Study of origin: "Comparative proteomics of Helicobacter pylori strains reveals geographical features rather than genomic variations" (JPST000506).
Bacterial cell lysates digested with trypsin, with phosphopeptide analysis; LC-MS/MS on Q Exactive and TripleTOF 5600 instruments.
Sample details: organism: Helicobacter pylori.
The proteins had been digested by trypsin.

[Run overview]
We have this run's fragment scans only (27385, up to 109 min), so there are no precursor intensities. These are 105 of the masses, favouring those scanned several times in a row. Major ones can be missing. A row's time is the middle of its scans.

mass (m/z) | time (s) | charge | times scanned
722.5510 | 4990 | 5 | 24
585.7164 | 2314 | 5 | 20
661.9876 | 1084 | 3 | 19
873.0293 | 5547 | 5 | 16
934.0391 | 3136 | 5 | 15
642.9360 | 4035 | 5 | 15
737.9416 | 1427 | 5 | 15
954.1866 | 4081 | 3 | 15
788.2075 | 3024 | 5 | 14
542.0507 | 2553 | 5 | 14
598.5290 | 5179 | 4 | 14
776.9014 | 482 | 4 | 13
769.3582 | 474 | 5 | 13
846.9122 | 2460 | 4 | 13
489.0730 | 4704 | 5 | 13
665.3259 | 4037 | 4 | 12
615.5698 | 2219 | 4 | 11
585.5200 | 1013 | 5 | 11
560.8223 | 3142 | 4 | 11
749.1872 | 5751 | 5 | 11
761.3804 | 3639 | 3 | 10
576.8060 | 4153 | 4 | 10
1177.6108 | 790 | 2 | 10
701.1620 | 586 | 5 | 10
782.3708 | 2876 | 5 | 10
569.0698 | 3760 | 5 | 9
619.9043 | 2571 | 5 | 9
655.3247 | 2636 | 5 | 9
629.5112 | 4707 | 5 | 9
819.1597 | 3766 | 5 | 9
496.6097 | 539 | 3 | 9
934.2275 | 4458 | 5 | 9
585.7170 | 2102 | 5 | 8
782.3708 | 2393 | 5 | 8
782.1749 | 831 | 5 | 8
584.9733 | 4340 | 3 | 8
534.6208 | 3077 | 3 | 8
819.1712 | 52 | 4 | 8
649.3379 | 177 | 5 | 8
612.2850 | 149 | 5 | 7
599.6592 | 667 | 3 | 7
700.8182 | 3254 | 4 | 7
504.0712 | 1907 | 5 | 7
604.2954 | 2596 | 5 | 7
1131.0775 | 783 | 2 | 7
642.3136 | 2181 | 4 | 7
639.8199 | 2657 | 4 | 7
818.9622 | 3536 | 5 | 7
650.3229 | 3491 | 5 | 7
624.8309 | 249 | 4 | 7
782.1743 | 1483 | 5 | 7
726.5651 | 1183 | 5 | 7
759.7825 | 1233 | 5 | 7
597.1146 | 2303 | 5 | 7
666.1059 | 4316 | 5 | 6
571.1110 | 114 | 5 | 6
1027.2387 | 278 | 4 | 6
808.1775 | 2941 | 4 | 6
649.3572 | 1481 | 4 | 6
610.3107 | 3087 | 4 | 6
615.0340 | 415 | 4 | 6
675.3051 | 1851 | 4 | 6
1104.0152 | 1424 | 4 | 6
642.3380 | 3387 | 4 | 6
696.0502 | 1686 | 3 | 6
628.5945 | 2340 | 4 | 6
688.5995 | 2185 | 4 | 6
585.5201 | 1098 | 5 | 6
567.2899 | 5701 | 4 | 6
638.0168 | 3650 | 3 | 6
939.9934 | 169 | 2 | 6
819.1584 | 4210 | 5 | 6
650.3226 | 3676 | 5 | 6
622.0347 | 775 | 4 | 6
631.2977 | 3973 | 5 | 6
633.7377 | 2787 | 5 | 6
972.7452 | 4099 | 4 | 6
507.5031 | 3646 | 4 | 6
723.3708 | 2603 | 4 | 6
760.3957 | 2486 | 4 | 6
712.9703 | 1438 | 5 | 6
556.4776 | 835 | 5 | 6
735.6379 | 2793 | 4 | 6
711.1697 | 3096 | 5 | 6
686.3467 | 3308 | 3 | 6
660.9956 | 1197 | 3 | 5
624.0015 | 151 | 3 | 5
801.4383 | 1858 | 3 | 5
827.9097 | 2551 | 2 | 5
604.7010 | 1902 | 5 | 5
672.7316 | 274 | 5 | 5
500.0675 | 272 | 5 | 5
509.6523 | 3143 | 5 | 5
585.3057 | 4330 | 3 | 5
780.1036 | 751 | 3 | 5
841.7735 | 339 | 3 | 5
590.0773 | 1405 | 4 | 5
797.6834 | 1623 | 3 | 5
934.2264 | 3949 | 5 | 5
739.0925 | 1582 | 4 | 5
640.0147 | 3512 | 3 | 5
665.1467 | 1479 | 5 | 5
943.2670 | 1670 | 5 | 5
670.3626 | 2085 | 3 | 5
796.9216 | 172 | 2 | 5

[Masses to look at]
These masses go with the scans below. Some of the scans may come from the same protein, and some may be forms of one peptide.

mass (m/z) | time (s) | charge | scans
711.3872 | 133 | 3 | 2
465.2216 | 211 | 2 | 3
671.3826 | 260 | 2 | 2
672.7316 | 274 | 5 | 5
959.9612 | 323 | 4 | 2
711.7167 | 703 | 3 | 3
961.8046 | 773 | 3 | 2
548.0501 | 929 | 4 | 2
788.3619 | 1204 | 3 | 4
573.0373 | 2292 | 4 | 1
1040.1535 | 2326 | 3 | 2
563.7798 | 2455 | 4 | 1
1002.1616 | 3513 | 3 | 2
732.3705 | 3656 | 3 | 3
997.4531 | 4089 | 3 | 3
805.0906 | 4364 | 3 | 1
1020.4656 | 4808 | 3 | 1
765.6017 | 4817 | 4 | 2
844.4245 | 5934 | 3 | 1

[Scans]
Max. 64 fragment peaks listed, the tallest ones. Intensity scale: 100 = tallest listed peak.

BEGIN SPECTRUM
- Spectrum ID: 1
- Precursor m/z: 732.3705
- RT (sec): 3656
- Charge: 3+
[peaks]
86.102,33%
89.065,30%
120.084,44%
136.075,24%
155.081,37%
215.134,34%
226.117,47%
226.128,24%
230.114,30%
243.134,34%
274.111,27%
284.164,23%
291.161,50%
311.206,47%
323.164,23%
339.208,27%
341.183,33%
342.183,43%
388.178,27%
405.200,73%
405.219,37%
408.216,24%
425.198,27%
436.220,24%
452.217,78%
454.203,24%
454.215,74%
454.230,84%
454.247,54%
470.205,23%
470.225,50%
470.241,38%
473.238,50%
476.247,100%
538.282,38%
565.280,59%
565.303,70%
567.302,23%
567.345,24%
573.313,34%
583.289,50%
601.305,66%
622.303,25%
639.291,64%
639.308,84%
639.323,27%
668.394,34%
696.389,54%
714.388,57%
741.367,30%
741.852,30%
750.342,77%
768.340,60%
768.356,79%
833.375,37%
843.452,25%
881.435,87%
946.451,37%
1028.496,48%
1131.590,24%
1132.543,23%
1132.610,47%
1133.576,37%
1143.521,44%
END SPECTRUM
Interpreted peaks: nothing assigned
What it could be: unidentified

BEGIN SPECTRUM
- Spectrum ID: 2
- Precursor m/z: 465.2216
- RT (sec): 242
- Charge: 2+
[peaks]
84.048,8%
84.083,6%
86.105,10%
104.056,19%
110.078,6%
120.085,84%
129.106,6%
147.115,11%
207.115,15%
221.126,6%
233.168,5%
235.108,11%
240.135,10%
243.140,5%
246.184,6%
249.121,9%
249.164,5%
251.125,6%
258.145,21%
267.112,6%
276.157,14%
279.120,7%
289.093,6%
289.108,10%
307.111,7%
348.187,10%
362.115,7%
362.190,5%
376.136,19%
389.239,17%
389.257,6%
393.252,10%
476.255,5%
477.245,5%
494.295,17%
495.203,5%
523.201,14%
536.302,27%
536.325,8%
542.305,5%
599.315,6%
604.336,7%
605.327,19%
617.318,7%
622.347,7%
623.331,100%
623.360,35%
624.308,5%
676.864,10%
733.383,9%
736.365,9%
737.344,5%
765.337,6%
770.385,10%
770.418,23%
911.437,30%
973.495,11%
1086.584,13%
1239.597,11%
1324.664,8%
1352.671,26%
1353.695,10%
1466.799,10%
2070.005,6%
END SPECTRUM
Interpreted peaks: 147.115 y1; 258.145 y2-H2O; 276.157 y2; 279.120 a2; 307.111 b2; 376.136 b3-H2O; 389.239 y3; 523.201 b4-H2O; 536.302 y4; 605.327 y5-H2O; 623.331 y5; 765.337 b6-H2O; 770.418 y6
What it could be:
* (+27.99)-MFSFLEK: highly likely
From: Cytochrome-c oxidase, cbb3-type subunit II (ccoO, A0A496JFL0)

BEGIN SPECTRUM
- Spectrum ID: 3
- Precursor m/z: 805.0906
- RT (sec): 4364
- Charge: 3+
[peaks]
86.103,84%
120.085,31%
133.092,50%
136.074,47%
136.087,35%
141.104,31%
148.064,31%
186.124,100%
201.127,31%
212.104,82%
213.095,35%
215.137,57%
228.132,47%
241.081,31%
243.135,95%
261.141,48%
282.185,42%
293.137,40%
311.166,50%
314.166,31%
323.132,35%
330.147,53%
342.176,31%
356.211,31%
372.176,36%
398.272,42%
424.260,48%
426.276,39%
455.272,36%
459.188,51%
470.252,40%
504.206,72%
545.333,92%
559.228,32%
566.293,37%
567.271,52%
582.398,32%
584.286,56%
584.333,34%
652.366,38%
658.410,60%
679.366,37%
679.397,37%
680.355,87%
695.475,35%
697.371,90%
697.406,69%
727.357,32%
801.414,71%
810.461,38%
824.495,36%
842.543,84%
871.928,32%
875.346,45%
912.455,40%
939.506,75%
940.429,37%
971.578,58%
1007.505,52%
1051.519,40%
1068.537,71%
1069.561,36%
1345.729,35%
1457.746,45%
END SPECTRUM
Interpreted peaks: 136.074 Imm-Y; 215.137 a2; 243.135 b2; 261.141 y2; 342.176 internal VQN; 372.176 internal LEE; 398.272 internal LK(+57.02)V; 470.252 b4; 504.206 internal EPNY; 545.333 y4; 566.293 b5-H2O; 567.271 b5-NH3; 658.410 y5; 679.366 b6-H2O; 680.355 b6-NH3; 697.371 b6; 810.461 b7; 842.543 y7; 939.506 b8; 971.578 y8; 1051.519 b9-NH3; 1068.537 b9; 1345.729 y11; 1457.746 y12-NH3
What it could be:
* EIVQNILEEPNYEALLK(+57.02)VLE: more likely than not
From: Thiol peroxidase (tpx, A0ABD7CCR1), if the peptide is right

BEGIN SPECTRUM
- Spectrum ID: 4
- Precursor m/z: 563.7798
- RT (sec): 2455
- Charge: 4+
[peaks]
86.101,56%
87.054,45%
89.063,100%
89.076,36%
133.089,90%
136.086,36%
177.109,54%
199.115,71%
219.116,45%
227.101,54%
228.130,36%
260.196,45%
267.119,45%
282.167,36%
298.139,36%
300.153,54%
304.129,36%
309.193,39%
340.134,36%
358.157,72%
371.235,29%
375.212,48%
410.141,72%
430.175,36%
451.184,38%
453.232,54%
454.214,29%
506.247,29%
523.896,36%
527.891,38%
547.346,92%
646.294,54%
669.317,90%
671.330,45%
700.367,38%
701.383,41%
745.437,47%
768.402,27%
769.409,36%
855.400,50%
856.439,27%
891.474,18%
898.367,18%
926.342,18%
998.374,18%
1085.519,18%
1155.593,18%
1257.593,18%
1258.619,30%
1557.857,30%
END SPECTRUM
Interpreted peaks: 260.196 y2; 358.157 b3; 453.232 b4-H2O; 669.317 y5; 768.402 y6; 769.409 b7; 1085.519 y9; 1257.593 y11
What it could be:
* EDIIAQVPEATMVSVYMDLK: highly likely
From: RNA polymerase sigma factor RpoD (rpoD, Q9ZMY3)

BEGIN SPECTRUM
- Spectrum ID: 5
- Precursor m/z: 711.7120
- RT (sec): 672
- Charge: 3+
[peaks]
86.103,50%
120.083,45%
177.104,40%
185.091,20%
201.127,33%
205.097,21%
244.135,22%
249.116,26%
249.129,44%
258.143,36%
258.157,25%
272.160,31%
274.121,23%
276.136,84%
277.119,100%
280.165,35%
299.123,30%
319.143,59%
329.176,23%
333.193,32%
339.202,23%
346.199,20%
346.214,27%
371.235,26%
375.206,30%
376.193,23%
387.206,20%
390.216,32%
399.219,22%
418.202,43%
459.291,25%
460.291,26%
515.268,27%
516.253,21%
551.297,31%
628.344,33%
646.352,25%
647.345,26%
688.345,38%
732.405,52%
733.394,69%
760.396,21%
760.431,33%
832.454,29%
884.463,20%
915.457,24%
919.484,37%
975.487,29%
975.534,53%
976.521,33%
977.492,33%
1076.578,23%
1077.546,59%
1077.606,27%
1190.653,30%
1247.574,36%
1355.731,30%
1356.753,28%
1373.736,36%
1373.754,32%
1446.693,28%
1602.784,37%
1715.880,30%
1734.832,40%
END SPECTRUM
Interpreted peaks: 120.083 Imm-F; 201.127 y2-NH3; 249.129 a2; 272.160 internal ISA; 277.119 b2; 329.176 y3-NH3; 346.214 y3; 376.193 b3; 387.206 internal C(+57.02)LL; 459.291 y4; 515.268 internal C(+57.02)LLQ; 647.345 b6; 732.405 y6; 760.431 b7; 975.534 y9; 1076.578 y10; 1355.731 y13-H2O; 1356.753 y13-NH3; 1373.754 y13
What it could be:
* FQ(+0.98)VISALPSLTGSVC(+57.02)LLQAK: more likely than not
* FQVISALPSLTGSVC(+57.02)LLQAK selected as M+1: less likely
The 1 Da shift has two readings: isotope or deamidation.
From: Thiol peroxidase (tpx, A0ABD7CCR1), if the peptide is right

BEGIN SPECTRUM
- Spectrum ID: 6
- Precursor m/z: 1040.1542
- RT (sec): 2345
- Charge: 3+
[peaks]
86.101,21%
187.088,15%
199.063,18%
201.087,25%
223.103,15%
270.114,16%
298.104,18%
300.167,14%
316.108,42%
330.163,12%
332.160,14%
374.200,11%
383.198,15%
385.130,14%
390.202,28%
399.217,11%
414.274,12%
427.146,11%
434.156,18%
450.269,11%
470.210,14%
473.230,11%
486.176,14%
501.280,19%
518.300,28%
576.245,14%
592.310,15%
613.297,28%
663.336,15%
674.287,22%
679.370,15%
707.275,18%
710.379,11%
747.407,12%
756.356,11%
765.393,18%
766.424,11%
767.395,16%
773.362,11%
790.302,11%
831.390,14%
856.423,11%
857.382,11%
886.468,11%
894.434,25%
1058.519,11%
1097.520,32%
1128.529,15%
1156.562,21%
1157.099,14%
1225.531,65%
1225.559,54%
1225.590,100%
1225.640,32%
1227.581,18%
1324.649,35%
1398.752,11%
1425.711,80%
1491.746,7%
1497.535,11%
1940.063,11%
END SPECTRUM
Interpreted peaks: 298.104 b3-H2O; 316.108 b3; 330.163 internal VTE; 427.146 b4-H2O; 501.280 y4-NH3; 518.300 y4; 613.297 y10++; 894.434 y7; 1128.529 y9; 1225.590 y10; 1324.649 y11; 1425.711 y12
What it could be:
* EDAESYLGESVTEAVITVPAYFNDSQRK: highly likely
From: Chaperone protein DnaK (dnaK, P55994)

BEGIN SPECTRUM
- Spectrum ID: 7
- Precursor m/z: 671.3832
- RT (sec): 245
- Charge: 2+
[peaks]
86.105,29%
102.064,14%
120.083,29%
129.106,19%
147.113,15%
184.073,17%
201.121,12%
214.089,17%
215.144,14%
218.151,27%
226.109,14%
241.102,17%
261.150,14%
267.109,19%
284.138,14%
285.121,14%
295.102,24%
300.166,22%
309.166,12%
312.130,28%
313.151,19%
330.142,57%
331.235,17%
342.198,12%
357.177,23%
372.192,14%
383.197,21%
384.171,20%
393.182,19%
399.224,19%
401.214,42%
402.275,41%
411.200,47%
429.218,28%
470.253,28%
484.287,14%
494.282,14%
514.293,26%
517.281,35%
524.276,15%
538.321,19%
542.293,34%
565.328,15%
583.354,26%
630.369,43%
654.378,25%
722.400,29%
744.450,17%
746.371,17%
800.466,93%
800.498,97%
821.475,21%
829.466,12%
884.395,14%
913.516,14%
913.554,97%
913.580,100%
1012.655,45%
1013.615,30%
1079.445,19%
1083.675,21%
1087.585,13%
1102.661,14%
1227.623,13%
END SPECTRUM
Interpreted peaks: 147.113 y1; 201.121 y2-NH3; 218.151 y2; 312.130 b5-H2O; 330.142 b5; 331.235 y3; 399.224 internal GLLN(+0.98); 401.214 a6; 402.275 y4; 411.200 b6-H2O; 429.218 b6; 524.276 b7-H2O; 542.293 b7; 800.498 y8; 913.580 y9; 1012.655 y10; 1083.675 y11
What it could be:
* GGGSAVIGLLN(+0.98)ALAK: highly likely
From: Cytosol aminopeptidase (pepA, O25294)

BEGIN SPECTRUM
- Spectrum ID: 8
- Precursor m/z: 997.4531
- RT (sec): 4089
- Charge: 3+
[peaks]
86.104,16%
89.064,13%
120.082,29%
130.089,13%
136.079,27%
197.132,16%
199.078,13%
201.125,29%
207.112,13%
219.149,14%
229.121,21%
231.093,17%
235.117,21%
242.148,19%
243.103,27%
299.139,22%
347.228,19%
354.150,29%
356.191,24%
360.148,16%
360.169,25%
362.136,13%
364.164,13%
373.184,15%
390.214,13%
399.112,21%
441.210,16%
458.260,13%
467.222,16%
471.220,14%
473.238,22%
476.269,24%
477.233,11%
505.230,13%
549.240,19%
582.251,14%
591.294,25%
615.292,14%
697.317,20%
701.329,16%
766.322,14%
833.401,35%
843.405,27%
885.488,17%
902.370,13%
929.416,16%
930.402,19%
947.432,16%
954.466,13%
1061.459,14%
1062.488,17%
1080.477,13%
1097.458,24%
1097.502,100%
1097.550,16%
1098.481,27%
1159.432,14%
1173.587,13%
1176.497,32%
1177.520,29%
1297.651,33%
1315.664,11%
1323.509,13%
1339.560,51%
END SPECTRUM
Interpreted peaks: 120.082 Imm-F; 130.089 y1-NH3; 201.125 a2; 229.121 b2; 347.228 y3; 356.191 internal LQN; 458.260 y4-H2O; 473.238 b4; 476.269 y4; 591.294 y5; 697.317 b6-H2O; 701.329 y6-H2O; 833.401 y7; 843.405 b7; 929.416 y8-H2O; 930.402 y8-NH3; 947.432 y8; 1061.459 y9; 1176.497 y10; 1339.560 y11
What it could be:
* DLMLQNQIFSFVSQYDNNNQDESLK: highly likely
From: IS701 family transposase (RGC53_02595, A0AAW8XCX4)

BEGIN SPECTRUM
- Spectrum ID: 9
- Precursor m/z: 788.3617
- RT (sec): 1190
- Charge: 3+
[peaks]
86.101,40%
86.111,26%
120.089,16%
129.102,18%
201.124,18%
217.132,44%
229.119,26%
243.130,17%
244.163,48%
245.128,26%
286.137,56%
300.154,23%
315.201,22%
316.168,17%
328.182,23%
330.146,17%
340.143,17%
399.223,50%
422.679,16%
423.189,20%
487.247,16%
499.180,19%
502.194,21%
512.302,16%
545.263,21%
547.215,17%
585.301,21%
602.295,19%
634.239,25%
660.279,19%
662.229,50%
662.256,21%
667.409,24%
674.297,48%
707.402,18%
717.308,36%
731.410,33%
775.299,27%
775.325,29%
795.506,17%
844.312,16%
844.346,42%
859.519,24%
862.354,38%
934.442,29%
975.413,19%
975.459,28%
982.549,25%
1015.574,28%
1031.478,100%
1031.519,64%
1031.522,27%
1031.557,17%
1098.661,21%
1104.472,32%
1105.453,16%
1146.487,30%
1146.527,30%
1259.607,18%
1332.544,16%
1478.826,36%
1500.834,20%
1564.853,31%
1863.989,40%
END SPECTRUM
Interpreted peaks: 129.102 y1-H2O; 244.163 y2; 315.201 y3; 499.180 b5; 545.263 y5; 547.215 internal PNN(+0.98)GY; 634.239 a6; 662.229 b6; 674.297 y6; 717.308 internal PFLEDD; 775.325 b7; 844.346 b8-H2O; 862.354 b8; 934.442 y8; 975.459 b9; 1031.519 y9; 1104.472 b10; 1146.527 y10; 1259.607 y11
What it could be:
* DPNN(+0.98)GYISLEIDPFLEDDAPK: more likely than not
* DPN(+0.98)NGYISLEIDPFLEDDAPK: less likely
These differ only in where the modification sits.
From: Transaldolase (tal, A0AAE7P948)

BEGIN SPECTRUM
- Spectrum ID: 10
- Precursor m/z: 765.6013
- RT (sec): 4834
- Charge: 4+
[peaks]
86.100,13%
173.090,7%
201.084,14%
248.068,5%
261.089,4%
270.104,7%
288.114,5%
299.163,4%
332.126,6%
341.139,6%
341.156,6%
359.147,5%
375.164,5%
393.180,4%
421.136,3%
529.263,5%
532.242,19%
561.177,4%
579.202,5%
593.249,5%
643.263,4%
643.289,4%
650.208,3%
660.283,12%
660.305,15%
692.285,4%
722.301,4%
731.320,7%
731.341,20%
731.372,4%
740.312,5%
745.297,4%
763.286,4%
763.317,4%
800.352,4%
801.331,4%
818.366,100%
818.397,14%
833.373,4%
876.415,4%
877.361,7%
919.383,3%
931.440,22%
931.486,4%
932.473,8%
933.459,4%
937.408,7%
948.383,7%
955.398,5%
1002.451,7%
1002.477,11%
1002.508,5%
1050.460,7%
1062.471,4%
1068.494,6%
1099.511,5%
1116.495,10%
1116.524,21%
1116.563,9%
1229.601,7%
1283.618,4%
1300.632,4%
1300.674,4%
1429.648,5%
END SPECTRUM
Interpreted peaks: 173.090 a2; 201.084 b2; 248.068 internal SC(+57.02); 261.089 internal ME; 270.104 b3-H2O; 288.114 b3; 332.126 internal MEA; 341.139 b4-H2O; 359.147 b4; 532.242 y4; 593.249 b6; 643.289 y5-NH3; 660.305 y5; 722.301 b7-H2O; 731.341 y6; 740.312 b7; 800.352 y7-H2O; 801.331 y7-NH3; 818.366 y7; 931.440 y8; 937.408 b9-H2O; 955.398 b9; 1002.508 y9; 1050.460 b10-H2O; 1068.494 b10; 1099.511 y10-NH3; 1116.524 y10; 1229.601 y11; 1283.618 y12-NH3; 1300.674 y12
What it could be:
* AESAYAFNTLIASC(+57.02)MEALNALSAQNNER: almost certain
From: a variant or close relative of Leucine--tRNA ligase (leuS, Q9ZJ63)

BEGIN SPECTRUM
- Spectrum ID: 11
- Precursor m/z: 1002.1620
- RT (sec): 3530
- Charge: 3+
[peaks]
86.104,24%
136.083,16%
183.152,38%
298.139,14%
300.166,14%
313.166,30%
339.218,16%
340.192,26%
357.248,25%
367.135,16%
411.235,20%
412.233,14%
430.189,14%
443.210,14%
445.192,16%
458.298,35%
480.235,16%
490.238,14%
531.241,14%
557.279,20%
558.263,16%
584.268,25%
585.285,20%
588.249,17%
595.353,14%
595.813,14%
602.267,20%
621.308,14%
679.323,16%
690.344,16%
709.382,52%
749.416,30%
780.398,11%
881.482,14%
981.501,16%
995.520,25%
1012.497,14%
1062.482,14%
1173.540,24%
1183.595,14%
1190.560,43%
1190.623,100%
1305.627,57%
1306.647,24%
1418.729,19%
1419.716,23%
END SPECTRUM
Interpreted peaks: 298.139 b3-H2O; 357.248 y3; 430.189 b4; 458.298 y4; 531.241 b5; 584.268 b6-H2O; 595.813 y10++; 602.267 b6; 749.416 y6; 1012.497 b10; 1190.623 y10; 1305.627 y11; 1418.729 y12
What it could be:
* N(+0.98)SINTAPLEALNAYLLDPNTEYQTPLK: about even
* N(+0.98)SINTAPLEALNAYLIDPNTEYQTPLK: less likely
* NSIN(+0.98)TAPLEALNAYLLDPNTEYQTPLK: less likely
From: Transaldolase (tal, A0AAE7P948)

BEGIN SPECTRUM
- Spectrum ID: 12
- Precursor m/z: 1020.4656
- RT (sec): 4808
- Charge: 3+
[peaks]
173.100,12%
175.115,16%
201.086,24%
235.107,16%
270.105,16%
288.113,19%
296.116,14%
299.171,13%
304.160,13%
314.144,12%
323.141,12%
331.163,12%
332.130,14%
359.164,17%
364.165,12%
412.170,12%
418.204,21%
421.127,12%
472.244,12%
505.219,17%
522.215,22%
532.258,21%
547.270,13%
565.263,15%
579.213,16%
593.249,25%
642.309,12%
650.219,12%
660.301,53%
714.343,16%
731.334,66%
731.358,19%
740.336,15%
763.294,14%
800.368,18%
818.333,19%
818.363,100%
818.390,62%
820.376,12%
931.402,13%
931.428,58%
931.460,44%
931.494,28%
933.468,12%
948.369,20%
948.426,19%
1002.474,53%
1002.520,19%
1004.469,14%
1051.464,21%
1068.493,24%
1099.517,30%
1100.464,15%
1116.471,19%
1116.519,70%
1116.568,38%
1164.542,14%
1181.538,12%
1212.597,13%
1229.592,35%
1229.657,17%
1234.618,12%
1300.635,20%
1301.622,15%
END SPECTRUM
The same neutral mass as scan 10, at another charge and at about the same time. Shared peaks include scan 10's b6, b10, y5, y6, y7, y8, y10 and y11.
Interpreted peaks: 175.115 y1; 201.086 b2; 235.107 internal AY; 270.105 b3-H2O; 288.113 b3; 299.171 internal ALN; 304.160 y2; 314.144 internal AQN; 418.204 y3; 522.215 b5; 532.258 y4; 593.249 b6; 642.309 y12-NH3++; 660.301 y5; 731.334 y6; 740.336 b7; 800.368 y7-H2O; 818.363 y7; 931.402 y17-NH3++; 931.460 y8; 1002.474 y9; 1051.464 b10-NH3; 1068.493 b10; 1099.517 y10-NH3; 1116.519 y10; 1164.542 b11-NH3; 1212.597 y11-NH3; 1229.592 y11; 1234.618 b12-H2O; 1300.635 y12
What it could be:
* AESAYAFNTLIASC(+57.02)MEALNALSAQNNER: almost certain
From: a variant or close relative of Leucine--tRNA ligase (leuS, Q9ZJ63)

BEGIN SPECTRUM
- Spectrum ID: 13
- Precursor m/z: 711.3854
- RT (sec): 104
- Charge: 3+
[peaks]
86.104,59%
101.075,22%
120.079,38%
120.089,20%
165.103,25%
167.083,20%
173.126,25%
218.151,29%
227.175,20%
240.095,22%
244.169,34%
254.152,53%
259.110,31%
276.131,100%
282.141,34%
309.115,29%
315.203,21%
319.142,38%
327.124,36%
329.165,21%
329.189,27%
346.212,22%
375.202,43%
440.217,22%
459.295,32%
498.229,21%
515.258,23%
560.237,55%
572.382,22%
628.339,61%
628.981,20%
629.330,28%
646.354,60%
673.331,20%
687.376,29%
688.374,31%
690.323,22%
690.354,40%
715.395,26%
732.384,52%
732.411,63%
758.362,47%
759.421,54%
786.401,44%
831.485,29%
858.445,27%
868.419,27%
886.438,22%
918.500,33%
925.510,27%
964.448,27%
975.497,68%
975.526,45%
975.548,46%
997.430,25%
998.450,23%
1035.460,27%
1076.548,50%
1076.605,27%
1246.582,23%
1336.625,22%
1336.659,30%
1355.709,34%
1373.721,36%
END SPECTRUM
Interpreted peaks: 120.079 Imm-F; 218.151 y2; 259.110 b2-NH3; 276.131 b2; 346.212 y3; 375.202 b3; 459.295 y4; 572.382 y5; 628.339 b6-H2O; 629.330 b6-NH3; 646.354 b6; 687.376 y13++; 732.411 y6; 831.485 y7; 918.500 y8; 925.510 b9-H2O; 975.526 y9; 1355.709 y13-H2O; 1373.721 y13
What it could be:
* FQVISALPSLTGSVC(+57.02)LLQAK: highly likely
From: Thiol peroxidase (tpx, A0ABD7CCR1)

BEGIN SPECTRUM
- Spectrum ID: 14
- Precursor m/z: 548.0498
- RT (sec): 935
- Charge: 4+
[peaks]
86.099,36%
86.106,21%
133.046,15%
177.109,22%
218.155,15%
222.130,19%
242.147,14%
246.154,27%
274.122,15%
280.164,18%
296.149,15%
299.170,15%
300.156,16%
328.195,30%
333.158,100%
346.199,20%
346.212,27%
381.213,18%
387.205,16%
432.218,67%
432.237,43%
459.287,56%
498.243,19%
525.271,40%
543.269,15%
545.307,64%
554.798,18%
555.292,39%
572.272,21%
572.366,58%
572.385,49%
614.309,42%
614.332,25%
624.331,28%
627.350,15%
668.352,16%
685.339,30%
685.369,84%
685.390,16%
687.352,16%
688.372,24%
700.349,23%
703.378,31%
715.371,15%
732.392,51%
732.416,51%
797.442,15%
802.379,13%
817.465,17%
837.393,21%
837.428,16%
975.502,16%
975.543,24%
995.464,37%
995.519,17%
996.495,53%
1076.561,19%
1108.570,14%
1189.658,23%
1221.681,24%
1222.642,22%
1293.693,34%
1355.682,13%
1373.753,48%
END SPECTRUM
Relative to scan 13, this peptide measures about 57.04 Da heavier. Recurring here: scan 13's y3, y4, y5, y6 and y9. Shifted by that mass: that scan's b2 to 333.158, b6 to 703.378.
Interpreted peaks: 86.099 Imm-L/I; 333.158 b2; 346.212 y3; 387.205 internal C(+57.02)LL; 432.218 b3; 459.287 y4; 545.307 b4; 572.385 y5; 614.332 b5-H2O; 685.369 b6-H2O; 703.378 b6; 715.371 y6-NH3; 732.416 y6; 975.543 y9; 1076.561 y10; 1189.658 y11; 1373.753 y13
What it could be:
* (+57.02)-FQVISALPSLTGSVC(+57.02)LLQAK: more likely than not
From: Thiol peroxidase (tpx, A0ABD7CCR1), if the peptide is right

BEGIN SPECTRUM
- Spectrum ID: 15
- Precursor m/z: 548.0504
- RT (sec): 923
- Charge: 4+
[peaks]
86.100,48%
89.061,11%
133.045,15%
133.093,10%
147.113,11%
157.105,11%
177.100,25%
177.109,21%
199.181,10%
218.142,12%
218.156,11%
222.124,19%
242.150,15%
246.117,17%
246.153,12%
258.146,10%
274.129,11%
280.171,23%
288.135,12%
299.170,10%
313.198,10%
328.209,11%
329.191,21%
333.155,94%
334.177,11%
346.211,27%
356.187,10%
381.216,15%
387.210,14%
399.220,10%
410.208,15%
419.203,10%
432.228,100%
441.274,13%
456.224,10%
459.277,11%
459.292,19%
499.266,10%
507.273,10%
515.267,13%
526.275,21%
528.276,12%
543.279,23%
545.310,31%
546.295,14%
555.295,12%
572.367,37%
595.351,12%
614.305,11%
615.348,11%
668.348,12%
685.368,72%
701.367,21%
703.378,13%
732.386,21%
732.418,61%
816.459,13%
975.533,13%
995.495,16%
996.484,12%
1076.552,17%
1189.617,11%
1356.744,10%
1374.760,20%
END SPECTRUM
Relative to scan 13, this peptide measures about 57.04 Da heavier. The peaks in common include that scan's y3, y4, y6 and y9. Moved by the same mass: scan 13's b6 to 703.378.
Interpreted peaks: 133.045 Imm-C(cam); 147.113 y1; 177.100 a1; 242.150 internal LQ; 333.155 b2; 346.211 y3; 387.210 internal C(+57.02)LL; 432.228 b3; 459.292 y4; 515.267 internal C(+57.02)LLQ; 528.276 b4-NH3; 543.279 internal PSLTGS; 545.310 b4; 572.367 y5; 685.368 b6-H2O; 703.378 b6; 732.418 y6; 816.459 b7; 975.533 y9; 1356.744 y13-NH3
What it could be:
* (+57.02)-FQVISALPSLTGSVC(+57.02)LLQAK: more likely than not
From: Thiol peroxidase (tpx, A0ABD7CCR1), if the peptide is right

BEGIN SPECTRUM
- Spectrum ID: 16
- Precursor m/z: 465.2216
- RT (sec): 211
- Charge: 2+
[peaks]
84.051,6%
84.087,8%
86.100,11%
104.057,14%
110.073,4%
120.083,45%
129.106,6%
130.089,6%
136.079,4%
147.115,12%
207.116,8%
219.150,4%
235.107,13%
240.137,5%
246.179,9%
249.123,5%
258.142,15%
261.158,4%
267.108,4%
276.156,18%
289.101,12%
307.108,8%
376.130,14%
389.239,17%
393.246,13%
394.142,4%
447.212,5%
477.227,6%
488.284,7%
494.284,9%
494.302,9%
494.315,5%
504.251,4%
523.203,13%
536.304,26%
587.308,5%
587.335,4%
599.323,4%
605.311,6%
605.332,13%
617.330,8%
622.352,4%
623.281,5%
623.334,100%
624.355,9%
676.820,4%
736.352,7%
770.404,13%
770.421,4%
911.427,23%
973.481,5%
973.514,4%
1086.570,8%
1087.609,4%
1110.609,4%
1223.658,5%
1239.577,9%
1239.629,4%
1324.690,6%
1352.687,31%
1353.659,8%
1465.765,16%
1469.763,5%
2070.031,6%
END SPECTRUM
The same precursor as scan 2. Recurring here: scan 2's b2, y1, y2, y3, y4, y5 and y6.
Interpreted peaks: 120.083 Imm-F; 130.089 y1-NH3; 147.115 y1; 235.107 internal FS; 258.142 y2-H2O; 261.158 internal FL; 276.156 y2; 289.101 b2-H2O; 307.108 b2; 376.130 b3-H2O; 389.239 y3; 394.142 b3; 523.203 b4-H2O; 536.304 y4; 605.332 y5-H2O; 623.334 y5; 770.404 y6
What it could be:
* (+27.99)-MFSFLEK: more likely than not
From: Cytochrome-c oxidase, cbb3-type subunit II (ccoO, A0A496JFL0), if the peptide is right

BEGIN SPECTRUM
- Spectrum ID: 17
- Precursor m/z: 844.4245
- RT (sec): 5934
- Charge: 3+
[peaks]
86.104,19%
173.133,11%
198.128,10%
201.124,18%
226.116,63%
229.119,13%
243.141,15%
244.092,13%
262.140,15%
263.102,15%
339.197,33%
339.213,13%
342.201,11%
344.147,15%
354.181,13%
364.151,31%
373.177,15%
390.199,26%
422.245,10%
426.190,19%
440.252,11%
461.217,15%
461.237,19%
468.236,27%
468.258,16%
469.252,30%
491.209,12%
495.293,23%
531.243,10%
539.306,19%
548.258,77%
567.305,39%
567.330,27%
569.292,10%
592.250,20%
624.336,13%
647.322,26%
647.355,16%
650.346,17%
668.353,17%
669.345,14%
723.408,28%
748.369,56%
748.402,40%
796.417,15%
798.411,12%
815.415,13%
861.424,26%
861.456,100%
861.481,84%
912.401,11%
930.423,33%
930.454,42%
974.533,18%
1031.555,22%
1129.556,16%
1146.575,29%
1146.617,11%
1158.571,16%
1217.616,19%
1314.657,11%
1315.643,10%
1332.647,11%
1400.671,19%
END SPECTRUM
Interpreted peaks: 244.092 internal AN(+0.98)G; 262.140 y2; 342.201 internal IEV; 344.147 internal DID; 364.151 internal TFD; 373.177 y3-NH3; 390.199 y3; 461.237 y4; 495.293 b5; 531.243 y5-NH3; 548.258 y5; 624.336 b6; 723.408 b7; 748.369 y7; 861.456 y8; 974.533 y9; 1031.555 y10; 1129.556 y11-NH3; 1146.617 y11; 1217.616 y12; 1314.657 b12; 1315.643 y13-NH3; 1332.647 y13
What it could be:
* GVPQIEVTFDIDAN(+0.98)GILTVSAQDK: almost certain
From: Chaperone protein DnaK (dnaK, P55994)

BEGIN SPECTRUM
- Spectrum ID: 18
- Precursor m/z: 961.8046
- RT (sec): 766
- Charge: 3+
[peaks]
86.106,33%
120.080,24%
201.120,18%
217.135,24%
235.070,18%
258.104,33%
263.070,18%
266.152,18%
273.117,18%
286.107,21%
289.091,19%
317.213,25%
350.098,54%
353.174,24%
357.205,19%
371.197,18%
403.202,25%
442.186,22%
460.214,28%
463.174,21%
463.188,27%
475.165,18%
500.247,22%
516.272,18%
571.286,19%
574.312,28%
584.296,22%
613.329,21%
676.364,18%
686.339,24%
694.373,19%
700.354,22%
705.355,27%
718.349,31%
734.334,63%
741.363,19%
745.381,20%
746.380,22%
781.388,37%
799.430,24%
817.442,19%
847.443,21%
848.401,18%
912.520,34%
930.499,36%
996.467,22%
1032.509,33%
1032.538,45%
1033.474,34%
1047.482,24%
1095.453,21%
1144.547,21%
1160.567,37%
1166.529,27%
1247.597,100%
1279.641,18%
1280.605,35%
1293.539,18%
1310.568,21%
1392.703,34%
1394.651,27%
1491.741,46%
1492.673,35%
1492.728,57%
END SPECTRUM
Interpreted peaks: 120.080 Imm-F; 273.117 internal SQG; 317.213 y3; 350.098 internal SM(+15.99)D; 460.214 internal PFSQ; 574.312 y6; 613.329 b6-H2O; 700.354 b7-H2O; 746.380 y14++; 799.430 b8-H2O; 817.442 b8; 847.443 y8; 912.520 b9-H2O; 1032.509 y10; 1160.567 y11; 1247.597 y12; 1279.641 b12; 1392.703 b13; 1394.651 y13; 1491.741 y14
What it could be:
* LPSVSFSVISM(+15.99)DLPFSQGQIC(+57.02)GAEGIK: highly likely
From: Thiol peroxidase (tpx, A0ABD7CCR1)

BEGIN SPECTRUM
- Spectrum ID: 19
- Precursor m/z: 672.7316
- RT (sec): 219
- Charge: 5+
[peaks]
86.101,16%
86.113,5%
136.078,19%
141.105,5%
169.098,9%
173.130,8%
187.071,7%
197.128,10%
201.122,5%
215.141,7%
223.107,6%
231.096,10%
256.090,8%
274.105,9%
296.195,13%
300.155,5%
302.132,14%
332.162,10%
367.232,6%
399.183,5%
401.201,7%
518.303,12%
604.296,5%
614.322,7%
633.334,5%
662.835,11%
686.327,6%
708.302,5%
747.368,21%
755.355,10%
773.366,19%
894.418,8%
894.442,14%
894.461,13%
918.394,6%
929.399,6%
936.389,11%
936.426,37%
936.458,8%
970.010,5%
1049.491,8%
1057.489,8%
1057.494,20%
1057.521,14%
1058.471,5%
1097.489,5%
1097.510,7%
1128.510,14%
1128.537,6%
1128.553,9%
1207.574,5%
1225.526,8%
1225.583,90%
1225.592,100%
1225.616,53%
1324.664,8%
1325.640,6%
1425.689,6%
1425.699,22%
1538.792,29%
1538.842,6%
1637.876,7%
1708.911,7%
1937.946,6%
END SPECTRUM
Against scan 6, the neutral mass is about 241.18 Da heavier. Shared peaks include scan 6's y4, y7, y9, y10, y11 and y12.
Interpreted peaks: 136.078 Imm-Y; 169.098 internal PA; 173.130 internal VT-CO; 187.071 internal DA; 197.128 internal VP; 201.122 internal VT; 231.096 internal TE; 256.090 internal GES-H2O; 274.105 internal GES; 300.155 internal LGE; 302.132 internal TEA; 332.162 internal PAY; 401.201 internal VTEA; 518.303 y4; 604.296 y10-H2O++; 633.334 y5; 662.835 y11++; 686.327 b6; 747.368 y6; 755.355 b7-H2O; 773.366 b7; 894.442 y7; 936.426 b8; 970.010 y17++; 1057.494 y8; 1128.537 y9; 1207.574 y10-H2O; 1225.592 y10; 1324.664 y11; 1425.699 y12; 1538.792 y13; 1637.876 y14; 1708.911 y15
What it could be:
* LKEDAESYLGESVTEAVITVPAYFNDSQRK: almost certain
From: Chaperone protein DnaK (dnaK, P55994)

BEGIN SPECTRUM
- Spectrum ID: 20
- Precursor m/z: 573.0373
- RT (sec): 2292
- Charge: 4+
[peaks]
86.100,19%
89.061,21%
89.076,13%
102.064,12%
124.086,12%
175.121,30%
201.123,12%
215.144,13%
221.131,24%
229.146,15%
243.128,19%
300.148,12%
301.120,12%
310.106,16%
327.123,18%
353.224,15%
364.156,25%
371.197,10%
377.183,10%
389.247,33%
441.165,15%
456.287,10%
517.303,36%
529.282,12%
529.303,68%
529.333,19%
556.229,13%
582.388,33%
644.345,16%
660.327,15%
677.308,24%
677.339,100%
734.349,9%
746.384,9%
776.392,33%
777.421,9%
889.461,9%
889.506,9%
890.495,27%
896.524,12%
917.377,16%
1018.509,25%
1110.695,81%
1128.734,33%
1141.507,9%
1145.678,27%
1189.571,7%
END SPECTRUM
Interpreted peaks: 175.121 y1; 221.131 a2; 364.156 b3; 371.197 internal AGLE; 389.247 y3; 517.303 y4; 677.339 y5; 889.506 y7; 1141.507 b11-NH3
What it could be:
* TFDLNPNDIAGLELVC(+57.02)QTLR: highly likely
From: 1-deoxy-D-xylulose-5-phosphate synthase (dxs, A0A7K1NZ76)

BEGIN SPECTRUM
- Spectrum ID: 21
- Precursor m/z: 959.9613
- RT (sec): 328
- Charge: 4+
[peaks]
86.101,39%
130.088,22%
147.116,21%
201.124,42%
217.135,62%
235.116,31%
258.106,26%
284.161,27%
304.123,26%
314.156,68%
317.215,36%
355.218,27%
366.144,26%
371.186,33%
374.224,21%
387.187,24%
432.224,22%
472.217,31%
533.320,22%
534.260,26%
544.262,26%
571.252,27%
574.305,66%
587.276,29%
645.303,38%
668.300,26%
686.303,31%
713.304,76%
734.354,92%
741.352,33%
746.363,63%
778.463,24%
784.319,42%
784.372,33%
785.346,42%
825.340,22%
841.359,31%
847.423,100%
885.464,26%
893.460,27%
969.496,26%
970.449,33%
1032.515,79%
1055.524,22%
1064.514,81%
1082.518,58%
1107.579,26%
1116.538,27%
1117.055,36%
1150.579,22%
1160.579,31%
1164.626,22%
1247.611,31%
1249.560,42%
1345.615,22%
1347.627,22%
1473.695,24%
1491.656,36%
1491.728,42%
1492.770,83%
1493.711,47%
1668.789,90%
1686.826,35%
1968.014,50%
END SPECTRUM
Against scan 18, the neutral mass is about 953.42 Da heavier. Recurring here: scan 18's y3, y8, y10, y11, y12, y14 and y14++.
Interpreted peaks: 130.088 y1-NH3; 147.116 y1; 284.161 internal PSV; 317.215 y3; 371.186 a3; 645.303 internal PFSQGQ; 734.354 y7; 746.363 y14++; 825.340 b7-NH3; 847.423 y8; 885.464 b16-NH3++; 1032.515 y10; 1117.055 b20++; 1160.579 y11; 1247.611 y12; 1473.695 y14-H2O; 1491.728 y14
What it could be:
* HFNEQVSKLPSVSFSVISMDLPFSQGQIC(+57.02)GAEGIK: highly likely
From: a variant or close relative of Thiol peroxidase (tpx, A0ABD7CCR1)

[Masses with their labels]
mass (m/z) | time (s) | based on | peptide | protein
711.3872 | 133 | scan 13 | FQVISALPSLTGSVC(+57.02)LLQAK | tpx
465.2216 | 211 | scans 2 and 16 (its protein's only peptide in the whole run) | (+27.99)-MFSFLEK | ccoO (rests on one peptide)
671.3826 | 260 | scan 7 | GGGSAVIGLLN(+0.98)ALAK | pepA
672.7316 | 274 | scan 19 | LKEDAESYLGESVTEAVITVPAYFNDSQRK | dnaK
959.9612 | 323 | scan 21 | HFNEQVSKLPSVSFSVISMDLPFSQGQIC(+57.02)GAEGIK | a variant or close relative of tpx
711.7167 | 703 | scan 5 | FQ(+0.98)VISALPSLTGSVC(+57.02)LLQAK (uncertain) | tpx, if the peptide is right
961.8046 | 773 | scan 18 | LPSVSFSVISM(+15.99)DLPFSQGQIC(+57.02)GAEGIK | tpx
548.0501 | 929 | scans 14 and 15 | (+57.02)-FQVISALPSLTGSVC(+57.02)LLQAK (uncertain) | tpx, if the peptide is right
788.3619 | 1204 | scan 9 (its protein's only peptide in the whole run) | DPNN(+0.98)GYISLEIDPFLEDDAPK (site uncertain) | tal (rests on one peptide)
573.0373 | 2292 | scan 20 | TFDLNPNDIAGLELVC(+57.02)QTLR | dxs
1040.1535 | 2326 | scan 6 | EDAESYLGESVTEAVITVPAYFNDSQRK | dnaK
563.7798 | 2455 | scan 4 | EDIIAQVPEATMVSVYMDLK | rpoD
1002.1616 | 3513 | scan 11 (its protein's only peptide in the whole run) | N(+0.98)SINTAPLEALNAYLLDPNTEYQTPLK (site uncertain) | tal (rests on one peptide)
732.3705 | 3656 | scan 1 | unlabelled | -
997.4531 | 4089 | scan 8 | DLMLQNQIFSFVSQYDNNNQDESLK | IS701 family transposase (A0AAW8XCX4)
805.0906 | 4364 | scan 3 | EIVQNILEEPNYEALLK(+57.02)VLE (uncertain) | tpx, if the peptide is right
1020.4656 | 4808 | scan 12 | AESAYAFNTLIASC(+57.02)MEALNALSAQNNER | a variant or close relative of leuS
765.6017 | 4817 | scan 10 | AESAYAFNTLIASC(+57.02)MEALNALSAQNNER | a variant or close relative of leuS
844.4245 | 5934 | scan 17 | GVPQIEVTFDIDAN(+0.98)GILTVSAQDK | dnaK

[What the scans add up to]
- Scans 6, 17 and 19: 3 peptides of Chaperone protein DnaK (dnaK, P55994). These scans cover residues 122-151 and 462-485 of its 620 residues.
- Scans 9 and 11: 2 peptides of Transaldolase (tal, A0AAE7P948). These scans cover residues 87-107 and 246-272 of its 316 residues.
- Scans 13, 18 and 21: 3 peptides of Thiol peroxidase (tpx, A0ABD7CCR1) or of its close relatives. Scans 3, 5, 14 and 15 may belong here too.